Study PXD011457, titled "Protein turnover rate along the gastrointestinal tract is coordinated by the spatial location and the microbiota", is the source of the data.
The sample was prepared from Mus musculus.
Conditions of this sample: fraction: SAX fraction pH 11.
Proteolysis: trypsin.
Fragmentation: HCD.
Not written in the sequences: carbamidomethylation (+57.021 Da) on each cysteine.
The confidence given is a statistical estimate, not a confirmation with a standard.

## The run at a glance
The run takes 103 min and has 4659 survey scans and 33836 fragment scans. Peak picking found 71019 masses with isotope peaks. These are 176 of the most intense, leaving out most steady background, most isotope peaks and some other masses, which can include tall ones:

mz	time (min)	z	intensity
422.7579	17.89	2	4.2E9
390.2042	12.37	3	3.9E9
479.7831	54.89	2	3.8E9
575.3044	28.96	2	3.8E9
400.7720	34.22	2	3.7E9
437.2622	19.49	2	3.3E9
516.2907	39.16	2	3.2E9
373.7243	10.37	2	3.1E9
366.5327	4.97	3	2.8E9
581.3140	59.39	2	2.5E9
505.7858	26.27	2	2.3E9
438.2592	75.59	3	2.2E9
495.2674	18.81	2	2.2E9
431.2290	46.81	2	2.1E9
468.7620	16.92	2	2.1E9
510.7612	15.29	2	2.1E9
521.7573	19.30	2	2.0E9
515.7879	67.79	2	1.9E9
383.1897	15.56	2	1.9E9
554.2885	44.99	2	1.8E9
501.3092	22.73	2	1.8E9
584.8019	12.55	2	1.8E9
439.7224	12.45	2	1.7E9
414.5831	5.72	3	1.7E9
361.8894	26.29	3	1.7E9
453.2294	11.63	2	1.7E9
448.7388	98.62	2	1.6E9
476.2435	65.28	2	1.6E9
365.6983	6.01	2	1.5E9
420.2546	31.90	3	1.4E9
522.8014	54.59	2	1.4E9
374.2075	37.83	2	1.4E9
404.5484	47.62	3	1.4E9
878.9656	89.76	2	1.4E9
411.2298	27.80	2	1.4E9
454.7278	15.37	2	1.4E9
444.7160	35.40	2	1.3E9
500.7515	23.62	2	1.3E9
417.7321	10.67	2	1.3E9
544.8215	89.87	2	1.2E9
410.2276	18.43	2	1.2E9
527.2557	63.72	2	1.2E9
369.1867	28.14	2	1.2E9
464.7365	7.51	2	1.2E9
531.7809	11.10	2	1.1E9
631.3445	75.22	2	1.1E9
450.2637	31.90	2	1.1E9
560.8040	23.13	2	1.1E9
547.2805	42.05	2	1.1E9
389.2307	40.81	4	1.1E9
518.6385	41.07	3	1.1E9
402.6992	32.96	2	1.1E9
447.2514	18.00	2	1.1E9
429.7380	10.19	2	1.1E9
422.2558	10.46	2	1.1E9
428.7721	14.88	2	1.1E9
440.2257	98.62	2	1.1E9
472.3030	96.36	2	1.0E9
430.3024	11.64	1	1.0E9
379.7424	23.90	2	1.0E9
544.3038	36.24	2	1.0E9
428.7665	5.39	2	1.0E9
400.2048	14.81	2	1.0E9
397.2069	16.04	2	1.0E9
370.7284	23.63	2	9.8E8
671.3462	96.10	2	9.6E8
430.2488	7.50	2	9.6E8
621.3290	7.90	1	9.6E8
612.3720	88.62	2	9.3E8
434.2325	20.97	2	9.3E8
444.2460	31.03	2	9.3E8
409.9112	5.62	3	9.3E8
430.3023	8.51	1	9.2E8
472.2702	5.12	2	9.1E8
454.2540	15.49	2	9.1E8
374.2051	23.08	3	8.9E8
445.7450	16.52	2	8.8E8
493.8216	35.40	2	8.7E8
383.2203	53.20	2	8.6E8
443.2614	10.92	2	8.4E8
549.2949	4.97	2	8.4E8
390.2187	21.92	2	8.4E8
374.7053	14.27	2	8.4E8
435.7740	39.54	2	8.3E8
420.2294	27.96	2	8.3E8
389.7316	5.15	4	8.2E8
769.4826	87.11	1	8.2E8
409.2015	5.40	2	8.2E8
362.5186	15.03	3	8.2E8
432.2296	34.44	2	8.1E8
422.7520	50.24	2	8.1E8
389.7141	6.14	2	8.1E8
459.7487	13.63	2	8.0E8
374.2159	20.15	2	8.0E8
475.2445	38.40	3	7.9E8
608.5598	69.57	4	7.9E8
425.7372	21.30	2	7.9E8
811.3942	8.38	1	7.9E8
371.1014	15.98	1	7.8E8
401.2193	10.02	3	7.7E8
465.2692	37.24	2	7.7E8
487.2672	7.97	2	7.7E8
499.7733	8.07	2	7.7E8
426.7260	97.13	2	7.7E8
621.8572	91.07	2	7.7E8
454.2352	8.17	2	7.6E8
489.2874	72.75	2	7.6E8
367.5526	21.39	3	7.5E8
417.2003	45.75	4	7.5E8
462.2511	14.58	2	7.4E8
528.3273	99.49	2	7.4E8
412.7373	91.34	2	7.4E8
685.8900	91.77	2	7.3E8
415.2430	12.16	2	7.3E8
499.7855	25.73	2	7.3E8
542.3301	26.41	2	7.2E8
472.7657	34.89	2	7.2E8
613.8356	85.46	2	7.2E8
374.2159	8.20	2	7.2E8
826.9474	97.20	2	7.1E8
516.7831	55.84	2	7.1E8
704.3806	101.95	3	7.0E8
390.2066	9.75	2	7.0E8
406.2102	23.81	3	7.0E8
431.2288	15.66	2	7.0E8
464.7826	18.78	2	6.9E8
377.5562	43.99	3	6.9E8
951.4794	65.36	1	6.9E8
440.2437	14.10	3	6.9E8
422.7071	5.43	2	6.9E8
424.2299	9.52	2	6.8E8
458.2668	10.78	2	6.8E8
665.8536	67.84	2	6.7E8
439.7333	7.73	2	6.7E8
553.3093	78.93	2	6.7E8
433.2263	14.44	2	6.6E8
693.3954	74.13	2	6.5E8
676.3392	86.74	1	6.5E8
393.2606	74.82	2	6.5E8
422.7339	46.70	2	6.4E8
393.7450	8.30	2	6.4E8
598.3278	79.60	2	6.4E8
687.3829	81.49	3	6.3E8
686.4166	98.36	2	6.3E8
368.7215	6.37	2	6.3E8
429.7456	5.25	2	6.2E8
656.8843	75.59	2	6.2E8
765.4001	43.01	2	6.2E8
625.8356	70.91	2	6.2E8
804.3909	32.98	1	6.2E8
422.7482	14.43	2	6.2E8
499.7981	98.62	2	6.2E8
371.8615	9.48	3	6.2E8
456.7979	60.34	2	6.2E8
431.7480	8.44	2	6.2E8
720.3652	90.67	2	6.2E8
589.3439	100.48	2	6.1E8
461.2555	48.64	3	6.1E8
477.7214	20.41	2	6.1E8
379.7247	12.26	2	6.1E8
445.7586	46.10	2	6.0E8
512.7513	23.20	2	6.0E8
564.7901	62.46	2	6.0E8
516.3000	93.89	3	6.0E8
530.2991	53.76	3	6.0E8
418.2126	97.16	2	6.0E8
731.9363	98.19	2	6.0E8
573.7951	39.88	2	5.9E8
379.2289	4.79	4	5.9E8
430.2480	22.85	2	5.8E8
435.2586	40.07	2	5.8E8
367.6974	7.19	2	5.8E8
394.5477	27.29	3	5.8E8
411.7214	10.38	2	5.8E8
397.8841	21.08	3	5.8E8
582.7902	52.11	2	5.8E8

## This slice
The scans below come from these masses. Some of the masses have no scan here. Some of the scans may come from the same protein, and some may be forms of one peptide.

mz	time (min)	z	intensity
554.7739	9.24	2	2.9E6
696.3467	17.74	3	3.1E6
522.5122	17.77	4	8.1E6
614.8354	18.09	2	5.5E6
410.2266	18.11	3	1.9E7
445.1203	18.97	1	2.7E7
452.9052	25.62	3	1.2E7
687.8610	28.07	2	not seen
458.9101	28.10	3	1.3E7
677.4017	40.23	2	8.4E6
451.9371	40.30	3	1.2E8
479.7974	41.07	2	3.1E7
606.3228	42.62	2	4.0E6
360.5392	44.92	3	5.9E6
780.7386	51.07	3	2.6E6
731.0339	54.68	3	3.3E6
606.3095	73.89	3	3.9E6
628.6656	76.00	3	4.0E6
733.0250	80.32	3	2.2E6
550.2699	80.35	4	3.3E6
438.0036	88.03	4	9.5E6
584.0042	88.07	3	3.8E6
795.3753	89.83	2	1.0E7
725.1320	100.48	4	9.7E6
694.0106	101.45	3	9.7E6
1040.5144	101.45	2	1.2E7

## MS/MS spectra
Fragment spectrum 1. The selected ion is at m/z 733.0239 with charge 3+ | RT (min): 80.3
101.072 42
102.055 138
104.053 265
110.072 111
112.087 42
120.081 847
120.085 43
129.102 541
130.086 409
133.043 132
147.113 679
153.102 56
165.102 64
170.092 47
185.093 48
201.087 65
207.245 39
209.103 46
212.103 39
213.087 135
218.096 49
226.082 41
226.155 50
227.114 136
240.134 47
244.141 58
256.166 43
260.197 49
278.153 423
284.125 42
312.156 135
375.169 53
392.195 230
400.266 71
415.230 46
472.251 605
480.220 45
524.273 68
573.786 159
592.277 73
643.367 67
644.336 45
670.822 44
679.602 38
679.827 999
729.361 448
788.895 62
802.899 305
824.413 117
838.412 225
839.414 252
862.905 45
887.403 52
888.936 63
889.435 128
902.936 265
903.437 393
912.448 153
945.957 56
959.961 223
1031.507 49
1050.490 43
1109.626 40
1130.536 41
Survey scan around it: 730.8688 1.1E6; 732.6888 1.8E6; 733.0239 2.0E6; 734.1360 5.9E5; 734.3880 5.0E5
Fragment assignments: 679.827 b12++ | 120.081 imm F | 147.113 y1 | 472.251 b4 | 129.102 y1-H2O | 729.361 b13++ | 278.153 y2 | 130.086 y1-NH3 | 903.437 b16++ isotope | 802.899 b14++ | 104.053 imm M | 902.936 b16++ | 839.414 y7 isotope | 392.195 y3 | 838.412 y7 | 959.961 b17++ | 573.786 b10++ | 102.055 imm E | 227.114 b2-NH3 | 312.156 int(PDV) | 213.087 int(PD) | 133.043 imm C(cam) | 592.277 y5 | 201.087 int(AE) | 244.141 b2 | 375.169 y3-NH3 | 185.093 int(PD-CO) | 862.905 y15++ | 480.220 b8-NH3++ | 670.822 b12-H2O++ | 1050.490 y9 | 112.087 imm R-NH3 | 284.125 int(APD)
Peptide candidates: {"SRLDSRTCVAPDVFAENMK selected as M+1": "99%"}
Source protein: Hydroxymethylglutaryl-CoA synthase, cytoplasmic (Hmgcs1, Q8JZK9)

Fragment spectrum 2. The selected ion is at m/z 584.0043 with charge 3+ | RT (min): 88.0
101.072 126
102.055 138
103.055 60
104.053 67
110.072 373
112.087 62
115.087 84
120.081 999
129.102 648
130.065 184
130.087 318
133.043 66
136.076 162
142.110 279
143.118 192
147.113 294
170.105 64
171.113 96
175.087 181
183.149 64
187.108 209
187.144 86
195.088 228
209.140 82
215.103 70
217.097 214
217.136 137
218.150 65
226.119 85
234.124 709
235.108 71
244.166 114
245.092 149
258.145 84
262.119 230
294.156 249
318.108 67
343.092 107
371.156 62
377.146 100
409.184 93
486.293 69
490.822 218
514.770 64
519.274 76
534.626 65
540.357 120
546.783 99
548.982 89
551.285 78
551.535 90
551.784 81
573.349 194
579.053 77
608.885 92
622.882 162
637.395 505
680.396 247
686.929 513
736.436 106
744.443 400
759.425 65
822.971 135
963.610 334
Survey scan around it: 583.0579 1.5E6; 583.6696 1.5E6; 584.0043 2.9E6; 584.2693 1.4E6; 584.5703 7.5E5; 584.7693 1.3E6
Fragment assignments: 120.081 imm F | 234.124 a2 | 129.102 y1-H2O | 686.929 y12++ | 637.395 y11++ | 744.443 y13++ | 110.072 imm H | 963.610 y8-NH3 | 130.087 y1-NH3 | 147.113 y1 | 294.156 int(VGH) | 262.119 b2 | 195.088 int(GH) | 490.822 y8++ | 187.108 int(DV-CO) | 245.092 b2-NH3 | 540.357 y9++ | 377.146 b3 | 409.184 int(DVGH) | 608.885 y10++ | 215.103 int(DV) | 112.087 imm R-NH3
Peptide candidates: {"NFDVGHVPIRLPRTK selected as M+1": "99%"}
Source protein: Methionine aminopeptidase 2 (Metap2, O08663)

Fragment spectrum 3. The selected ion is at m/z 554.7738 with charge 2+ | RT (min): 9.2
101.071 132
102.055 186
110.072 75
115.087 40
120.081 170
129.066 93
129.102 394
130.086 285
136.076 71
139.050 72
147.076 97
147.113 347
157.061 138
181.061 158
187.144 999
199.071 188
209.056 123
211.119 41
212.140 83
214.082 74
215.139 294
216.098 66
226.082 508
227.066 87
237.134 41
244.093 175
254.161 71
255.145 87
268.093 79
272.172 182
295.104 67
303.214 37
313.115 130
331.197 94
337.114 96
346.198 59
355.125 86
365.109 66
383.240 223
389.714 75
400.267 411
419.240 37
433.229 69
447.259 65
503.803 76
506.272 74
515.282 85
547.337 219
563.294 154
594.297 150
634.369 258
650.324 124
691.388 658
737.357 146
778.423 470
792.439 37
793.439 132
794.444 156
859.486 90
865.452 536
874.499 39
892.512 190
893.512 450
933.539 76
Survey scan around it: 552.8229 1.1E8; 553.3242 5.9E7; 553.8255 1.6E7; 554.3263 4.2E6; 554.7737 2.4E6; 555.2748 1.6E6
Fragment assignments: 691.388 y6 | 865.452 y8 | 226.082 b2-H2O | 778.423 y7 | 400.267 y3 | 129.102 y1-H2O | 147.113 y1 | 130.086 y1-NH3 | 634.369 y5 | 383.240 y3-NH3 | 547.337 y4 | 102.055 a1 | 244.093 b2 | 120.081 imm F | 313.115 b3-H2O | 227.066 b2-NH3 | 389.714 y7++ | 254.161 int(PR) | 433.229 y8++ | 216.098 a2 | 346.198 y6++ | 303.214 y2
Peptide candidates: {"ENSSGSFPRK": "99%"}
Source protein: RAB11-binding protein RELCH (Relch, Q148V7)

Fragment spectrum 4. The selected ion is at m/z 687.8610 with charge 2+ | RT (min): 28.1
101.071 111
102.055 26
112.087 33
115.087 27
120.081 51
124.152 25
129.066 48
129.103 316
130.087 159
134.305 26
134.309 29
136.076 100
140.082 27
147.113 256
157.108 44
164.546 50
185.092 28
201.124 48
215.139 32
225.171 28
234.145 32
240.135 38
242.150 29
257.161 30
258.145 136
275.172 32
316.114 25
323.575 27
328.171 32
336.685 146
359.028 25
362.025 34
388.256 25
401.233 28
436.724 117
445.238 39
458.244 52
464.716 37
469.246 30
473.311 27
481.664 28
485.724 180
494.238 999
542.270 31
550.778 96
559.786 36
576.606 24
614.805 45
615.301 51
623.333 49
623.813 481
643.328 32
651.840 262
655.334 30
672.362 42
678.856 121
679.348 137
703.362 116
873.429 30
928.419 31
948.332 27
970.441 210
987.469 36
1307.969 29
Fragment assignments: 494.238 b8++ | 129.103 y1-H2O | 147.113 y1 | 970.441 b8-NH3 | 485.724 b8-NH3++ | 130.087 y1-NH3 | 336.685 b5++ | 679.348 p-NH3++ | 258.145 y2-NH3 | 678.856 p-H2O++ | 436.724 b7++ | 703.362 y6 | 101.071 imm Q | 550.778 b9++ | 615.301 y5-NH3 | 614.805 b10++ | 672.362 b5 | 987.469 b8 | 112.087 imm R-NH3 | 328.171 b5-NH3++ | 275.172 y2 | 542.270 b9-NH3++ | 655.334 b5-NH3 | 257.161 y2-H2O | 242.150 int(LQ) | 401.233 b3 | 102.055 imm E | 316.114 int(DAE) | 388.256 y3
Peptide candidates: {"RLMRDAEDLQK": "99%"}
Source protein: Apolipoprotein E (Apoe, P08226)

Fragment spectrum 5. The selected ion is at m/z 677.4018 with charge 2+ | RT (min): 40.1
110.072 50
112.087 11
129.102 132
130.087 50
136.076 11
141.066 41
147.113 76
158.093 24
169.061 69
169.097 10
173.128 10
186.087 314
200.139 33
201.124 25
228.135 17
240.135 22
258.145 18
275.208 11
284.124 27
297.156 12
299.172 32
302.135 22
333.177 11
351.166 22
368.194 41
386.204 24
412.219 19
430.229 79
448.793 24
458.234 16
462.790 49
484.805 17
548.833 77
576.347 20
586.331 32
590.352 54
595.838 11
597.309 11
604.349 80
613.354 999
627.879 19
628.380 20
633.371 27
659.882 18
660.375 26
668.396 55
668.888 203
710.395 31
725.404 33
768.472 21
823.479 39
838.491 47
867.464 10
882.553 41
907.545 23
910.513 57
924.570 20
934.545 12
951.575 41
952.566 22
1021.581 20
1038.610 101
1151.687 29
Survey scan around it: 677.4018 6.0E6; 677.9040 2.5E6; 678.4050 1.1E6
Fragment assignments: 186.087 b2 | 668.888 p-NH3++ | 129.102 y1-H2O | 1038.610 y9-NH3 | 604.349 b11++ | 430.229 y4 | 147.113 y1 | 169.061 b2-NH3 | 668.396 p-H2O++ | 130.087 y1-NH3 | 462.790 b8++ | 838.491 y7-NH3 | 951.575 y8-NH3 | 368.194 b4-H2O | 200.139 int(NL-CO) | 725.404 y6-NH3 | 586.331 y5 | 299.172 b3 | 1151.687 y10-NH3 | 284.124 int(PGE) | 633.371 y11-NH3++ | 201.124 int(LS) | 386.204 b4 | 158.093 a2 | 907.545 b8-NH3 | 768.472 b7 | 576.347 y10-NH3++ | 924.570 b8 | 412.219 y4-H2O | 258.145 y2-H2O | 228.135 int(NL) | 484.805 y8++ | 112.087 imm R-NH3 | 333.177 y3 | 595.838 b11-NH3++ | 173.128 int(LS-CO)
Peptide candidates: {"ANLSLLRRPGEK": "99%"}
Source protein: Splicing factor, proline- and glutamine-rich (Sfpq, Q8VIJ6)

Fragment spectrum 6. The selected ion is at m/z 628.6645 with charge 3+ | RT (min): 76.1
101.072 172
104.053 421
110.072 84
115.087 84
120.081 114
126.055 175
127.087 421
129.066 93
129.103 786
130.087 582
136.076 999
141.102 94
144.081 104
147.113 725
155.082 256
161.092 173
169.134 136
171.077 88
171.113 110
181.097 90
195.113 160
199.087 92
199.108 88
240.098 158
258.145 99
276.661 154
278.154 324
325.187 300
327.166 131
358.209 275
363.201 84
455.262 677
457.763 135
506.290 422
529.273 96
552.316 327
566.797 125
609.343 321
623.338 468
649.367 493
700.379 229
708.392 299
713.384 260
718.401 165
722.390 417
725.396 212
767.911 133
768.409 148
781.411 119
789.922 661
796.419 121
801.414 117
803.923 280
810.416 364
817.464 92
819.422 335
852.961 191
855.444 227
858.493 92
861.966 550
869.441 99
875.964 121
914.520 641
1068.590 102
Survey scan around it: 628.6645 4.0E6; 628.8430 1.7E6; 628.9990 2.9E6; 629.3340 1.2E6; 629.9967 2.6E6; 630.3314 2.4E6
Fragment assignments: 136.076 imm Y | 129.103 y1-H2O | 147.113 y1 | 130.087 y1-NH3 | 623.338 b11++ | 104.053 imm M | 722.390 b13++ | 278.154 y2 | 803.923 b14++ | 713.384 b13-H2O++ | 855.444 y15-H2O++ | 101.072 imm Q | 566.797 b10++ | 120.081 imm F | 144.081 b2-NH3++ | 869.441 b15++ | 258.145 int(GSI)
Peptide candidates: {"RFEGLTQRGSIPTYMK": "90%"}
Source protein: Serine/threonine-protein kinase 38-like (Stk38l, Q7TSE6)

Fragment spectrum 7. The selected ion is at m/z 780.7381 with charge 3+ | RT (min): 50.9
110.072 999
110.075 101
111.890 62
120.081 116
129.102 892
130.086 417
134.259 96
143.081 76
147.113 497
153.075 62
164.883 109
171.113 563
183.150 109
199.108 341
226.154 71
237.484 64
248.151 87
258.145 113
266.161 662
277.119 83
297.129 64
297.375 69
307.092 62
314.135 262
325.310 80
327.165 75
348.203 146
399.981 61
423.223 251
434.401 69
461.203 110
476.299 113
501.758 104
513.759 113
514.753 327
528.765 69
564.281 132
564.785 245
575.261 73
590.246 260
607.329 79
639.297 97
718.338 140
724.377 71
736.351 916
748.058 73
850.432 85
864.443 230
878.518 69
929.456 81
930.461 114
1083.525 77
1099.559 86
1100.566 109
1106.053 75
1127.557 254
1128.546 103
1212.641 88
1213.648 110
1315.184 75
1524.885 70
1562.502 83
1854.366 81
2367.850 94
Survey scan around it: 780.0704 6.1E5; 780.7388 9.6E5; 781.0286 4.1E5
Fragment assignments: none made
Peptide candidates: none found

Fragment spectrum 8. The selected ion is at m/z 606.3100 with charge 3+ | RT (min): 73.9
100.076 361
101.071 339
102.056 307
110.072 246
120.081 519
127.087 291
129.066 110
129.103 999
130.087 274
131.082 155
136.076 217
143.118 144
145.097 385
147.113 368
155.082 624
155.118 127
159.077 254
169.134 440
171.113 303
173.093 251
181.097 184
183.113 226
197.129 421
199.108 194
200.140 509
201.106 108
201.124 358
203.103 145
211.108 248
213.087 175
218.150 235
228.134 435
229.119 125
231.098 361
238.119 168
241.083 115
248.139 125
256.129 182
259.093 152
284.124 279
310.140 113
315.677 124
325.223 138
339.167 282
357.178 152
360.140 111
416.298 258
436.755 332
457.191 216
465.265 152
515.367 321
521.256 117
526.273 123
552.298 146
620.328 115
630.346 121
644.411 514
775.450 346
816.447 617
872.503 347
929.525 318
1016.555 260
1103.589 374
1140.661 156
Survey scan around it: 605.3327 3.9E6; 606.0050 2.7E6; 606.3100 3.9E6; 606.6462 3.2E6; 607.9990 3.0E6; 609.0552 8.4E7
Fragment assignments: 129.103 y1-H2O | 644.411 y5 | 200.140 y3-NH3++ | 228.134 a3 | 1103.589 y10 | 147.113 y1 | 872.503 y7 | 775.450 y6 | 436.755 y7++ | 515.367 y4 | 929.525 y8 | 102.056 imm E | 339.167 b4-H2O | 130.087 y1-NH3 | 1016.555 y9 | 416.298 y3 | 159.077 b2 | 457.191 int(PTEE) | 256.129 b3 | 238.119 b3-H2O | 131.082 a2 | 465.265 y8++ | 357.178 b4 | 552.298 y10++ | 360.140 int(TEE)
Peptide candidates: {"TGPTEEVSSGPMEVLRK": "99%"}
Source protein: Protein FAM83H (Fam83h, Q148V8)

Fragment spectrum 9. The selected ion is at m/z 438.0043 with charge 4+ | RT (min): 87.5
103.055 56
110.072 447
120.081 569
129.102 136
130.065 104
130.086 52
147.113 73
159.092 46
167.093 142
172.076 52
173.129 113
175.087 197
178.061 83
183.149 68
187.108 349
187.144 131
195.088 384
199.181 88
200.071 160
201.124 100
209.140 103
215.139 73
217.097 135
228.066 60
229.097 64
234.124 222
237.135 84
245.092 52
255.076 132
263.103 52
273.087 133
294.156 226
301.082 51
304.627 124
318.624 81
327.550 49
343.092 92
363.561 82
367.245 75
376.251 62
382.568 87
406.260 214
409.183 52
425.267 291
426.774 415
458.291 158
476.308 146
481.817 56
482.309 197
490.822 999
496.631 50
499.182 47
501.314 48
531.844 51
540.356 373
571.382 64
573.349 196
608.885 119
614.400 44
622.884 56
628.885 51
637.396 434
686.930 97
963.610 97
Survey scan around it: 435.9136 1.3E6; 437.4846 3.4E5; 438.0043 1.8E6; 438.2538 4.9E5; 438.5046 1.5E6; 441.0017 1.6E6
Fragment assignments: 490.822 y8++ | 120.081 imm F | 110.072 imm H | 637.396 y11++ | 195.088 int(GH) | 540.356 y9++ | 425.267 y11+++ | 294.156 int(VGH) | 234.124 a2 | 406.260 y10+++ | 482.309 y8-NH3++ | 458.291 y12+++ | 167.093 int(GH-CO) | 129.102 y1-H2O | 608.885 y10++ | 209.140 int(HV-CO) | 686.930 y12++ | 963.610 y8-NH3 | 237.135 int(HV) | 367.245 int(PIR) | 147.113 y1 | 481.817 y8-H2O++ | 263.103 int(FD) | 409.183 int(DVGH) | 130.086 y1-NH3 | 245.092 b2-NH3 | 531.844 y9-NH3++ | 628.885 y11-NH3++ | 496.631 y13+++ | 327.550 y8+++ | 501.314 y4 | 614.400 y5
Peptide candidates: {"NFDVGHVPIRLPRTK": "99%"}
Source protein: Methionine aminopeptidase 2 (Metap2, O08663)

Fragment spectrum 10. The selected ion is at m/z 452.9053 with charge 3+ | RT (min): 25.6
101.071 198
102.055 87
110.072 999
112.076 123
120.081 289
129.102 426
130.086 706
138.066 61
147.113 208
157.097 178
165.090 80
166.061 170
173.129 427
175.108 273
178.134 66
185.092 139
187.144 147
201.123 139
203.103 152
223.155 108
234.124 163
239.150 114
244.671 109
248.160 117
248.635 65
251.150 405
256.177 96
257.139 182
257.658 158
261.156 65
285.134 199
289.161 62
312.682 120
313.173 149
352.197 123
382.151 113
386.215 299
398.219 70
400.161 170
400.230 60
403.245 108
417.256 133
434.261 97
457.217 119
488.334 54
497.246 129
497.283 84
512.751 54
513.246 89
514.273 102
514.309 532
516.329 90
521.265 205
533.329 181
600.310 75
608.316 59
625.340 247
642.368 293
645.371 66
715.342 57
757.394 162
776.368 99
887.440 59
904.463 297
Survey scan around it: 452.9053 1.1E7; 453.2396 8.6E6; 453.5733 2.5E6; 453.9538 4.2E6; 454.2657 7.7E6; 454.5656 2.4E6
Fragment assignments: 110.072 imm H | 130.086 y1-NH3 | 514.309 y4 | 129.102 y1-H2O | 251.150 int(LH) | 904.463 y7 | 642.368 y5 | 120.081 imm F | 175.108 a2 | 625.340 y5-NH3 | 147.113 y1 | 521.265 y8++ | 285.134 int(HF) | 101.071 imm Q | 257.139 int(HF-CO) | 400.161 int(HFD) | 757.394 y6 | 257.658 y4++ | 203.103 b2 | 313.173 y5-NH3++ | 185.092 b2-H2O | 417.256 y3 | 352.197 int(TLH) | 223.155 int(LH-CO) | 513.246 int(LHFD) | 497.283 y4-NH3 | 600.310 b5 | 398.219 int(LHF) | 400.230 y3-NH3 | 887.440 y7-NH3 | 715.342 b6 | 512.751 y8-NH3++
Peptide candidates: {"TTLHFDQPNRK": "99%"}
Source protein: RAB11-binding protein RELCH (Relch, Q148V7)

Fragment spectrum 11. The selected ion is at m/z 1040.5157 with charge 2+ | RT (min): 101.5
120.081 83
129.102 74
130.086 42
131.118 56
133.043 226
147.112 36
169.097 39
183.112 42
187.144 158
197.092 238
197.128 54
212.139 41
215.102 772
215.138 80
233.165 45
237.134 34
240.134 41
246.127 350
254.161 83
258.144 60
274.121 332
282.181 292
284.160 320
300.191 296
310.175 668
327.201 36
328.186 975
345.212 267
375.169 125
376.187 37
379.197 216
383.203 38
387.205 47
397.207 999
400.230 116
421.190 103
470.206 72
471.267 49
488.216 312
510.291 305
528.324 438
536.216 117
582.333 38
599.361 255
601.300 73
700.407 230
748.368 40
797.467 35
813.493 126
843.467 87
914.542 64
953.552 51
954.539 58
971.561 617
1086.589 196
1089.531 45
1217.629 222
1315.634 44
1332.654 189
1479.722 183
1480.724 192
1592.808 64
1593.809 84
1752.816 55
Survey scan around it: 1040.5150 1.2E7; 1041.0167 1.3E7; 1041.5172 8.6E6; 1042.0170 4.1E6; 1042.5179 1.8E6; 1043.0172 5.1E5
Fragment assignments: 328.186 b3 | 215.102 b2 | 310.175 b3-H2O | 971.561 y9 | 528.324 y4 | 246.127 int(LC-CO) | 274.121 int(LC) | 488.216 b4 | 300.191 a3 | 599.361 y5 | 197.092 b2-H2O | 700.407 y6 | 133.043 imm C(cam) | 1217.629 y11 | 1086.589 y10 | 1480.724 y13 isotope | 1332.654 y12 | 1479.722 y13 | 187.144 int(TL-CO) | 813.493 y7 | 375.169 int(TLC) | 536.216 int(CLFD) | 421.190 int(CLF) | 1593.809 y14 isotope | 120.081 imm F | 254.161 int(PR) | 215.138 int(TL) | 129.102 y1-H2O | 601.300 b5 | 470.206 b4-H2O | 914.542 y8 | 1592.808 y14 | 258.144 y2-NH3 | 954.539 y9-NH3 | 197.128 int(TL-H2O) | 953.552 y9-H2O | 387.205 int(LCL) | 1315.634 y12-NH3 | 130.086 y1-NH3 | 748.368 b6 | 169.097 int(AP) | 582.333 y5-NH3 | 376.187 int(LFD) | 147.112 y1
Peptide candidates: {"[Acetyl]-ATLCLFDMDGTLTAPRQK": "99%"}
Source protein: Phosphomannomutase 2 (Pmm2, Q9Z2M7)

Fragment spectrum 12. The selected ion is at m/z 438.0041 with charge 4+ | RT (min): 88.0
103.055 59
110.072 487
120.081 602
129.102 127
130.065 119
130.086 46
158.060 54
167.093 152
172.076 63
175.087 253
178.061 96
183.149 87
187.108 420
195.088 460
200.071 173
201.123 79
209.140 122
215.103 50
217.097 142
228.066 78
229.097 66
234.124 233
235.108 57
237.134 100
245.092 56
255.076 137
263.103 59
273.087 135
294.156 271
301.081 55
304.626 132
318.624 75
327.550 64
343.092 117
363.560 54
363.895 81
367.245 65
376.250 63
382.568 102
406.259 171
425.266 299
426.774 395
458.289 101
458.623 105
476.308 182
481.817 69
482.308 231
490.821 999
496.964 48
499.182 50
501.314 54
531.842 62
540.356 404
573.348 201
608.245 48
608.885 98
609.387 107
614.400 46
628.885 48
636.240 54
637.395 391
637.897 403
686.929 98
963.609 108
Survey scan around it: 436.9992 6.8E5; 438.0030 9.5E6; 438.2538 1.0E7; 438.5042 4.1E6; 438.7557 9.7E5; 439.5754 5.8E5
Same precursor as scan 9. Shared peaks include that scan's y8+++, y9++, y10++, y10+++, y11++, y11+++, y12++ and y12+++.
Fragment assignments: 490.821 y8++ | 120.081 imm F | 110.072 imm H | 195.088 int(GH) | 187.108 int(DV-CO) | 540.356 y9++ | 637.897 y11++ isotope | 637.395 y11++ | 425.266 y11+++ | 294.156 int(VGH) | 234.124 a2 | 482.308 y8-NH3++ | 406.259 y10+++ | 167.093 int(GH-CO) | 129.102 y1-H2O | 209.140 int(HV-CO) | 963.609 y8-NH3 | 609.387 y10++ isotope | 458.623 y12+++ isotope | 458.289 y12+++ | 237.134 int(HV) | 686.929 y12++ | 608.885 y10++ | 481.817 y8-H2O++ | 367.245 int(PIR) | 327.550 y8+++ | 531.842 y9-NH3++ | 263.103 int(FD) | 235.108 int(FD-CO) | 245.092 b2-NH3 | 501.314 y4 | 215.103 int(DV) | 628.885 y11-NH3++ | 130.086 y1-NH3 | 614.400 y5
Peptide candidates: {"NFDVGHVPIRLPRTK": "99%"}
Source protein: Methionine aminopeptidase 2 (Metap2, O08663)

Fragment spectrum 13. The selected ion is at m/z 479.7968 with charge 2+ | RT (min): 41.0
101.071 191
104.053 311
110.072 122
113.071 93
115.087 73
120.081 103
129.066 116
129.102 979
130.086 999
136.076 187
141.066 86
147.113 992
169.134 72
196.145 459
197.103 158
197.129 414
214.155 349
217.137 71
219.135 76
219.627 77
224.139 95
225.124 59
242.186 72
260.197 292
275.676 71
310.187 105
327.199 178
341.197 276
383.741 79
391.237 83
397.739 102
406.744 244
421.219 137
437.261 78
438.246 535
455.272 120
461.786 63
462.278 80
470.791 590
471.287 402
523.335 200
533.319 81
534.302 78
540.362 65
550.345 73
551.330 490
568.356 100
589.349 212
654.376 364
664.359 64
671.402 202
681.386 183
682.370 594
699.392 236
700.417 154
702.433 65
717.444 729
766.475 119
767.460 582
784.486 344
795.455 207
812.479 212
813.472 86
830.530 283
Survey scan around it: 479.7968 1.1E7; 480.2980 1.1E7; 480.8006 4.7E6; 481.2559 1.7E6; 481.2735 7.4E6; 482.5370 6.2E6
Fragment assignments: 130.086 y1-NH3 | 147.113 y1 | 129.102 y1-H2O | 717.444 y6 | 682.370 b6-NH3 | 470.791 p-H2O++ | 438.246 b4-NH3 | 551.330 b5-NH3 | 471.287 p-NH3++ | 214.155 a2 | 784.486 a7 | 104.053 imm M | 260.197 y2 | 830.530 y7 | 341.197 b6-H2O++ | 406.744 b7++ | 699.392 b6 | 812.479 b7 | 795.455 b7-NH3 | 671.402 a6 | 101.071 a1 | 681.386 b6-H2O | 700.417 y6-NH3 | 455.272 b4 | 397.739 b7-H2O++ | 568.356 b5 | 224.139 b2-H2O | 391.237 y3 | 437.261 b4-H2O | 219.627 b4-NH3++ | 219.135 b4-H2O++ | 550.345 b5-H2O | 242.186 y2-H2O | 275.676 b5-H2O++ | 540.362 a5 | 225.124 b2-NH3
Peptide candidates: {"QLGRIMLK": "99%"}
Source protein: Small nuclear ribonucleoprotein E (Snrpe, P62305)

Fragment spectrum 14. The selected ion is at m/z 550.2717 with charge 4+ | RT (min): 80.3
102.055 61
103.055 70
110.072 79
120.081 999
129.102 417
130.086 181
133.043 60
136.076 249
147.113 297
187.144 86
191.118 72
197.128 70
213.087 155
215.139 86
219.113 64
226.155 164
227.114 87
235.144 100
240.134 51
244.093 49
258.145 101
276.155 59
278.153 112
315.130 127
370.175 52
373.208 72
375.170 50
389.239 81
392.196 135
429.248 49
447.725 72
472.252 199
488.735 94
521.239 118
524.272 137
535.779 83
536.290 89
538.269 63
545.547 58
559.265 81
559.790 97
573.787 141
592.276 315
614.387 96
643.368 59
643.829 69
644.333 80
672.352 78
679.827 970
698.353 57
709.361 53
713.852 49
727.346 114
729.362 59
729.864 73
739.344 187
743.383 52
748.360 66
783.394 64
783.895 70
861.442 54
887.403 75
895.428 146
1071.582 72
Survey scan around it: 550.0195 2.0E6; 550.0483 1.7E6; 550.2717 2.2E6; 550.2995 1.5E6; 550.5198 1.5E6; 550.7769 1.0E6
Fragment assignments: 120.081 imm F | 679.827 b12++ | 129.102 y1-H2O | 592.276 y5 | 147.113 y1 | 472.252 b4 | 739.344 y6 | 130.086 y1-NH3 | 213.087 int(PD) | 573.787 b10++ | 392.196 y3 | 315.130 int(AEN) | 521.239 y4 | 278.153 y2 | 488.735 b8++ | 227.114 b2-NH3 | 729.864 b13++ isotope | 191.118 int(FA-CO) | 219.113 int(FA) | 538.269 b9++ | 102.055 imm E | 133.043 imm C(cam) | 729.362 b13++ | 698.353 b6-NH3 | 370.175 y6++ | 375.170 y3-NH3 | 244.093 int(EN)
Peptide candidates: {"SRLDSRTCVAPDVFAENMK selected as M+2": "99%"}
Source protein: Hydroxymethylglutaryl-CoA synthase, cytoplasmic (Hmgcs1, Q8JZK9)

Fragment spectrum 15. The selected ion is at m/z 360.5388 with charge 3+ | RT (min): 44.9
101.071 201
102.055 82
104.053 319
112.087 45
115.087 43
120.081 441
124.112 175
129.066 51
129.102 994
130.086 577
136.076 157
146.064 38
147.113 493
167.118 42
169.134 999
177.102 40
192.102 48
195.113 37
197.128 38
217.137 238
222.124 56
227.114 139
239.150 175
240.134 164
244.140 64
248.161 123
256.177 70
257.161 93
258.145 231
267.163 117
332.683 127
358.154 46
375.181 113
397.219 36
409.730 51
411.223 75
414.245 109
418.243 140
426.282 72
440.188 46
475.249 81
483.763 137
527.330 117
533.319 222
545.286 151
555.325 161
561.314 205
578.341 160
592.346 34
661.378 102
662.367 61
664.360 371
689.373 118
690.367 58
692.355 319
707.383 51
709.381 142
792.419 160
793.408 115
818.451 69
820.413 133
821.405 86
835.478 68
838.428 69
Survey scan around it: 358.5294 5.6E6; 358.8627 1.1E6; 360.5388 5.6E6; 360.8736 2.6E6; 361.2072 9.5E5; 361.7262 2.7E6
Fragment assignments: 129.102 y1-H2O | 130.086 y1-NH3 | 147.113 y1 | 120.081 imm F | 104.053 imm M | 217.137 a2 | 258.145 y2-NH3 | 101.071 imm Q | 240.134 y4++ | 418.243 y7++ | 483.763 y8++ | 375.181 int(MSR) | 414.245 int(SRLG) | 257.161 y2-H2O | 475.249 y8-NH3++ | 818.451 y7-NH3 | 835.478 y7 | 409.730 y7-NH3++ | 112.087 imm R-NH3 | 592.346 y5
Peptide candidates: {"LMSRLGFQK": "90%"}
Source protein: Epoxide hydrolase 1 (Ephx1, Q9D379)

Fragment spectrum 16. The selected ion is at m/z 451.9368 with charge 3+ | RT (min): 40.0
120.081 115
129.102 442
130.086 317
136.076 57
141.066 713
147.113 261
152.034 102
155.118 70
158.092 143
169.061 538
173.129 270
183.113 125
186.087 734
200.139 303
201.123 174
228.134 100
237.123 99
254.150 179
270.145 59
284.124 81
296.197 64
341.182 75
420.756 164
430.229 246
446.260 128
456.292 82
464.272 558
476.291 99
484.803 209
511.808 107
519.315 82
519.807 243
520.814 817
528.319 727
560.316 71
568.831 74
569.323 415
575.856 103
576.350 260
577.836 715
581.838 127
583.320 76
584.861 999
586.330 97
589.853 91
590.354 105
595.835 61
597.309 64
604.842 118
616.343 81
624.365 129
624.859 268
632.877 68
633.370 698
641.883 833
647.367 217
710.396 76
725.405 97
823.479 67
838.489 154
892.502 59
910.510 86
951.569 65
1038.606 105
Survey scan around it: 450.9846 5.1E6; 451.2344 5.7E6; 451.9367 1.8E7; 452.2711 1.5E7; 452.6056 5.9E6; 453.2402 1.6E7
Same neutral mass as scan 5, in a different charge state and at about the same time. Shared peaks include that scan's b2, y1, y4, y5 and y8++.
Fragment assignments: 584.861 y10++ | 641.883 y11++ | 186.087 b2 | 528.319 y9++ | 633.370 y11-NH3++ | 169.061 b2-NH3 | 129.102 y1-H2O | 130.086 y1-NH3 | 200.139 int(NL-CO) | 173.129 int(LS-CO) | 147.113 y1 | 576.350 y10-NH3++ | 430.229 y4 | 519.807 y9-NH3++ | 484.803 y8++ | 201.123 int(LS) | 838.489 y7-NH3 | 158.092 a2 | 446.260 p-NH3+++ | 183.113 int(LS-H2O) | 1038.606 y9-NH3 | 575.856 y10-H2O++ | 228.134 int(NL) | 476.291 y8-NH3++ | 725.405 y6-NH3 | 586.330 y5 | 519.315 y9-H2O++ | 284.124 int(PGE) | 632.877 y11-H2O++ | 951.569 y8-NH3 | 595.835 b11-NH3++
Peptide candidates: {"ANLSLLRRPGEK": "99%"}
Source protein: Splicing factor, proline- and glutamine-rich (Sfpq, Q8VIJ6)

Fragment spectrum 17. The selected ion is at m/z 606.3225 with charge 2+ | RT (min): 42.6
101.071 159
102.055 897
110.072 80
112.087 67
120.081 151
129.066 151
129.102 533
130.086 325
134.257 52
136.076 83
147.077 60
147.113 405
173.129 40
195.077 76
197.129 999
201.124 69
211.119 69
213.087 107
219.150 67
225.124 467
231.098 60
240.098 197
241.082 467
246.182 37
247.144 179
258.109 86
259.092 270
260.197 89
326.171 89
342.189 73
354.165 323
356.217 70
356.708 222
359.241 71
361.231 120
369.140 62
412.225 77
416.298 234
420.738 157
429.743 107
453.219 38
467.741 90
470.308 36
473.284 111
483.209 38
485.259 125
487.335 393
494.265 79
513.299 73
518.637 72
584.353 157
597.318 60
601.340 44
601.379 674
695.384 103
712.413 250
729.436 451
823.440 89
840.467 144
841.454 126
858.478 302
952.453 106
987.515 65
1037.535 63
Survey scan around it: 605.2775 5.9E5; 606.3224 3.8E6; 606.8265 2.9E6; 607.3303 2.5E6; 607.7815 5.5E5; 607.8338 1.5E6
Fragment assignments: 197.129 a2 | 102.055 imm E | 601.379 y5 | 129.102 y1-H2O | 225.124 b2 | 241.082 int(EE-H2O) | 729.436 y6 | 147.113 y1 | 487.335 y4 | 130.086 y1-NH3 | 354.165 b3 | 858.478 y7 | 259.092 int(EE) | 712.413 y6-NH3 | 416.298 y3 | 356.708 y6-NH3++ | 240.098 int(EQ-H2O) | 101.071 imm Q | 584.353 y5-NH3 | 420.738 y7-H2O++ | 840.467 y7-H2O | 841.454 y7-NH3 | 485.259 y8-H2O++ | 429.743 y7++ | 952.453 b8 | 326.171 a3 | 260.197 y2 | 258.109 int(EQ) | 494.265 y8++ | 342.189 int(NAR) | 112.087 imm R-NH3 | 987.515 y8 | 231.098 int(EE-CO) | 597.318 p-H2O++ | 483.209 b4 | 470.308 y4-NH3
Peptide candidates: {"[Gln->pyro-Glu]-QLEEQNARLK": "99%"}
Source protein: Dynactin subunit 1 (Dctn1, O08788)

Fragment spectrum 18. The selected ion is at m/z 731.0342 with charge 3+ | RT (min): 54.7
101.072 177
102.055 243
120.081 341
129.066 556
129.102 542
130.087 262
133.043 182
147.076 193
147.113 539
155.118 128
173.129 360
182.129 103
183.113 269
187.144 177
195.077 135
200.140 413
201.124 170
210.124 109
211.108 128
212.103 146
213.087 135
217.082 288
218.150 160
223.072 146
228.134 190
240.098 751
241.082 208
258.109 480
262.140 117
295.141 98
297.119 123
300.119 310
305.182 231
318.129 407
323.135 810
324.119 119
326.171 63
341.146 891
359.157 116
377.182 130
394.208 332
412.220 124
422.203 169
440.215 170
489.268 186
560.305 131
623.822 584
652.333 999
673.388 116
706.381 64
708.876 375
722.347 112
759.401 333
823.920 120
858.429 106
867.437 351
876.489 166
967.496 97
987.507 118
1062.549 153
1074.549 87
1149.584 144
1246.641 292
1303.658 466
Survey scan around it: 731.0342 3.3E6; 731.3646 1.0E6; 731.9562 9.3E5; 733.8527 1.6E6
Fragment assignments: 652.333 y14++ | 341.146 b3-H2O | 240.098 b2-H2O | 623.822 y13++ | 129.102 y1-H2O | 147.113 y1 | 258.109 b2 | 1303.658 y14 | 200.140 y2-H2O | 318.129 int(SET) | 708.876 y15++ | 867.437 y18++ | 759.401 y16++ | 300.119 int(SET-H2O) | 1246.641 y13 | 217.082 int(SE) | 130.087 y1-NH3 | 102.055 a1 | 305.182 y3 | 241.082 b2-NH3 | 101.072 imm Q | 440.215 b4-H2O | 201.124 y2-NH3 | 876.489 y9 | 218.150 y2 | 1062.549 y11 | 1149.584 y12 | 823.920 y17++ | 359.157 b3 | 858.429 y18-H2O++ | 967.496 y20++ | 706.381 y7
Peptide candidates: {"EQTVSETLGPSGEAVRSSASAK": "99%"}
Source protein: Protein FAM83H (Fam83h, Q148V8)

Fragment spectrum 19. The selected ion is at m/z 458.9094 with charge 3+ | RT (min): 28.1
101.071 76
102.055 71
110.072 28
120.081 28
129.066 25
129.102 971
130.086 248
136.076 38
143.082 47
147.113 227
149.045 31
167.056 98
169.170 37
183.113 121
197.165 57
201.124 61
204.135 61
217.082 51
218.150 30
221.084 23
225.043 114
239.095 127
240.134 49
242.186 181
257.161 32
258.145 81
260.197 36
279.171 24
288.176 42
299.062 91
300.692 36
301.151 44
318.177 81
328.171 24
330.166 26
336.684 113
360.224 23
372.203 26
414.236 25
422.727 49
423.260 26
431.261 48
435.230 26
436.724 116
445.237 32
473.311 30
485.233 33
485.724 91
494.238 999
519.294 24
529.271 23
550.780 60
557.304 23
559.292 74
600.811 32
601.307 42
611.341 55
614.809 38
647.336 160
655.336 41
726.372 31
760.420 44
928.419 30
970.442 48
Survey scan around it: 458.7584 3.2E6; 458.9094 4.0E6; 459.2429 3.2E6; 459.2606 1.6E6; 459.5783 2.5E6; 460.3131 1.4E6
The same neutral mass as scan 4, in a different charge state and at about the same time. Shared peaks include that scan's b5++, b7++, b8++, b9++, b10++ and y1.
Fragment assignments: 494.238 b8++ | 129.102 y1-H2O | 130.086 y1-NH3 | 147.113 y1 | 436.724 b7++ | 336.684 b5++ | 485.724 b8-NH3++ | 258.145 y2-NH3 | 101.071 imm Q | 102.055 imm E | 550.780 b9++ | 970.442 b8-NH3 | 601.307 y10-H2O++ isotope | 655.336 b5-NH3 | 614.809 b10++ | 485.233 b8-H2O++ | 600.811 y10-H2O++ | 257.161 y2-H2O | 726.372 b6-NH3 | 372.203 b6++ | 328.171 b5-NH3++ | 279.171 b4++
Peptide candidates: {"RLMRDAEDLQK": "99%"}
Source protein: Apolipoprotein E (Apoe, P08226)

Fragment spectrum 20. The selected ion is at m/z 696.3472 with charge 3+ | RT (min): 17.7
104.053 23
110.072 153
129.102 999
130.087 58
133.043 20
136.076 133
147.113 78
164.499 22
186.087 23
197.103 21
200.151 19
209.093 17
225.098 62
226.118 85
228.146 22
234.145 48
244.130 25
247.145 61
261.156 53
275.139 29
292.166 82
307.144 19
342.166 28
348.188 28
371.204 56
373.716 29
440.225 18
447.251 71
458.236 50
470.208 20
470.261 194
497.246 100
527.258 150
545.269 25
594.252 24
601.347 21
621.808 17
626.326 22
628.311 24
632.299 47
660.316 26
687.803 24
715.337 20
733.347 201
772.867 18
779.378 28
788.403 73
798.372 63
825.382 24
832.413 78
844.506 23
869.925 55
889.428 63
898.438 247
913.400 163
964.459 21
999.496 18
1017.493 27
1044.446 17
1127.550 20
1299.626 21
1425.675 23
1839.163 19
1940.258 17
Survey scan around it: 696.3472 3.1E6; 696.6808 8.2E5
Fragment assignments: 129.102 y1-H2O | 898.438 y20++ | 733.347 y7 | 110.072 imm H | 527.258 y5-H2O | 136.076 imm Y | 226.118 int(GPA) | 292.166 b2 | 832.413 y8 | 147.113 y1 | 788.403 b7 | 889.428 y20-H2O++ | 225.098 int(SH) | 130.087 y1-NH3 | 371.204 y3 | 869.925 y19++ | 458.236 y4 | 234.145 y2 | 632.299 y6 | 275.139 b2-NH3 | 1017.493 y11 | 545.269 y5 | 628.311 b14++ | 186.087 int(GGA) | 228.146 int(AR) | 1299.626 y15 | 197.103 int(SH-CO) | 1127.550 b12 | 715.337 y7-H2O | 200.151 int(AR-CO) | 440.225 y4-H2O | 999.496 b10
Peptide candidates: {"YKGPARDPGGAGGAVTSSSHSK": "99%"}
Source protein: Protein FAM83H (Fam83h, Q148V8)

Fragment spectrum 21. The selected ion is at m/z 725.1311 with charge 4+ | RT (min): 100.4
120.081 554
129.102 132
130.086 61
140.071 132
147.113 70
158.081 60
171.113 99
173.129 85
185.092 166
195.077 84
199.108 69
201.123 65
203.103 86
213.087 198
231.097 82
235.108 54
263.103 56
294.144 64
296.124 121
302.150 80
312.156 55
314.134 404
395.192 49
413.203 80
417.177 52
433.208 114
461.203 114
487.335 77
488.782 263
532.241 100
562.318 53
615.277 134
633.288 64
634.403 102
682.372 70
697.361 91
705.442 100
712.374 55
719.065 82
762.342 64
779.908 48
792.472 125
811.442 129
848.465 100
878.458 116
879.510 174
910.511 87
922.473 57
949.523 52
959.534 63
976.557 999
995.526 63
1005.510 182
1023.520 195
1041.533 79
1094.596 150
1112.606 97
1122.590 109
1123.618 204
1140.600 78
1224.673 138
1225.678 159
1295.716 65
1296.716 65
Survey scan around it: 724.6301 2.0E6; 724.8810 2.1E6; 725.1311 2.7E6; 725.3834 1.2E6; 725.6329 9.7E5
Fragment assignments: 976.557 y9 | 120.081 imm F | 314.134 int(PTD) | 488.782 y9++ | 1123.618 y10 | 213.087 b2-H2O | 1023.520 b10-H2O | 879.510 y8 | 185.092 int(PS) | 1225.678 y11 isotope | 1224.673 y11 | 129.102 y1-H2O | 792.472 y7 | 296.124 int(PTD-H2O) | 878.458 y16++ | 461.203 int(PTDF) | 433.208 int(TFPS) | 1122.590 b11-H2O | 634.403 y5 | 705.442 y6 | 532.241 int(PTDFA) | 171.113 int(PT-CO) | 1112.606 a11 | 697.361 b6-H2O | 203.103 a2 | 231.097 b2 | 413.203 b4-H2O | 1041.533 b10 | 1140.600 b11 | 487.335 y4 | 147.113 y1 | 199.108 int(PT) | 1296.716 y12 isotope | 201.123 y2-NH3 | 1295.716 y12 | 633.288 int(PTDFAT) | 959.534 y9-NH3 | 130.086 y1-NH3 | 922.473 b9-H2O | 263.103 int(DF) | 312.156 b3-H2O | 235.108 int(DF-CO) | 562.318 y10++
Peptide candidates: {"ETVTQRPGATVPTDFATFPSSAFLRAK selected as M+2": "99%"}
Source protein: Dynactin subunit 1 (Dctn1, O08788)

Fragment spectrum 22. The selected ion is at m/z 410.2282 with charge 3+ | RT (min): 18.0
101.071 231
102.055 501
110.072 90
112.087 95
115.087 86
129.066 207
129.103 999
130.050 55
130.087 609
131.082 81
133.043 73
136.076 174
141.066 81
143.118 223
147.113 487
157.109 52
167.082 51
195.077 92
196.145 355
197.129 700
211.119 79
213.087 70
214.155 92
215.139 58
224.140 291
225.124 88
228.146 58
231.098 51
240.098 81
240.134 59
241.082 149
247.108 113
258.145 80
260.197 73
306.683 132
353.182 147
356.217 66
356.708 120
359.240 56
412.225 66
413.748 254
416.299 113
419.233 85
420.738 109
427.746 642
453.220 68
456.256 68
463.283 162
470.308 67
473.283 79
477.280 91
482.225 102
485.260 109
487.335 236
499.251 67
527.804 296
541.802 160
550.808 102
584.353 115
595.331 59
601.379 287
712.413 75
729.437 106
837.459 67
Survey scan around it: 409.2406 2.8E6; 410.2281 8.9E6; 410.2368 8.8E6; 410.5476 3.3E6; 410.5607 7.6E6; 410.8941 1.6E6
Against scan 17, this peptide measures about 17.03 Da heavier. The peaks in common include that scan's y1, y2, y3, y4, y5 and y6.
Fragment assignments: 129.103 y1-H2O | 130.087 y1-NH3 | 102.055 imm E | 147.113 y1 | 224.140 b2-H2O | 601.379 y5 | 487.335 y4 | 101.071 a1 | 541.802 y9-H2O++ | 353.182 b3-H2O | 356.708 y6-NH3++ | 584.353 y5-NH3 | 416.299 y3 | 420.738 y7-H2O++ | 485.260 y8-H2O++ | 729.437 y6 | 482.225 b4-H2O | 550.808 y9++ | 112.087 imm R-NH3 | 214.155 a2 | 225.124 b2-NH3 | 712.413 y6-NH3 | 260.197 y2 | 470.308 y4-NH3
Peptide candidates: {"QLEEQNARLK": "99%"}
Source protein: Dynactin subunit 1 (Dctn1, O08788)

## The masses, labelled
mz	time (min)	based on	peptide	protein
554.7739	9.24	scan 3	ENSSGSFPRK	Relch
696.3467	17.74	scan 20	YKGPARDPGGAGGAVTSSSHSK	Fam83h
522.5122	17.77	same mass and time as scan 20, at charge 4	YKGPARDPGGAGGAVTSSSHSK	Fam83h
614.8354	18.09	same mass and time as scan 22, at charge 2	QLEEQNARLK	Dctn1
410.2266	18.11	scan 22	QLEEQNARLK	Dctn1
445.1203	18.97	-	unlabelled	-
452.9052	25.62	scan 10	TTLHFDQPNRK	Relch
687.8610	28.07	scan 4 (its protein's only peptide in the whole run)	RLMRDAEDLQK	Apoe (rests on one peptide)
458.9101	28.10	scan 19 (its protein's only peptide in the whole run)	RLMRDAEDLQK	Apoe (rests on one peptide)
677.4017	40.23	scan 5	ANLSLLRRPGEK	Sfpq
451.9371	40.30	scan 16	ANLSLLRRPGEK	Sfpq
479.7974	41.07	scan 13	QLGRIMLK	Snrpe
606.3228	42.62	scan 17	[Gln->pyro-Glu]-QLEEQNARLK	Dctn1
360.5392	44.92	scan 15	LMSRLGFQK	Ephx1
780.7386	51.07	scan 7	unlabelled	-
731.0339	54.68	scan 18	EQTVSETLGPSGEAVRSSASAK	Fam83h
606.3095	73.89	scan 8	TGPTEEVSSGPMEVLRK	Fam83h
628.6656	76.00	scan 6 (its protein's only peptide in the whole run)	RFEGLTQRGSIPTYMK	Stk38l (rests on one peptide)
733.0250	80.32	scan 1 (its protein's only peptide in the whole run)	SRLDSRTCVAPDVFAENMK selected as M+1	Hmgcs1 (rests on one peptide)
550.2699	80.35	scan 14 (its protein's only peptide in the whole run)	SRLDSRTCVAPDVFAENMK selected as M+2	Hmgcs1 (rests on one peptide)
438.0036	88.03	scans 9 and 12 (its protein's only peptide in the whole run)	NFDVGHVPIRLPRTK	Metap2 (rests on one peptide)
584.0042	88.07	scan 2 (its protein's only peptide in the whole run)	NFDVGHVPIRLPRTK selected as M+1	Metap2 (rests on one peptide)
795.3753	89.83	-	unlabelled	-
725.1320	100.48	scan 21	ETVTQRPGATVPTDFATFPSSAFLRAK selected as M+2	Dctn1
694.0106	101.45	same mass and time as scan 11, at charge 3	[Acetyl]-ATLCLFDMDGTLTAPRQK	Pmm2
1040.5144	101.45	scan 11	[Acetyl]-ATLCLFDMDGTLTAPRQK	Pmm2

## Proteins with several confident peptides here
- Scans 3 and 10: 2 peptides of RAB11-binding protein RELCH (Relch, Q148V7). These scans cover residues 451-460 and 474-484 of its 1216 residues.
- Scans 8, 18 and 20: 3 peptides of Protein FAM83H (Fam83h, Q148V8). These scans cover residues 705-726, 734-755 and 980-996 of its 1209 residues.
- Scans 17, 21 and 22: 2 peptides of Dynactin subunit 1 (Dctn1, O08788). These scans cover residues 362-371 and 1212-1238 of its 1281 residues.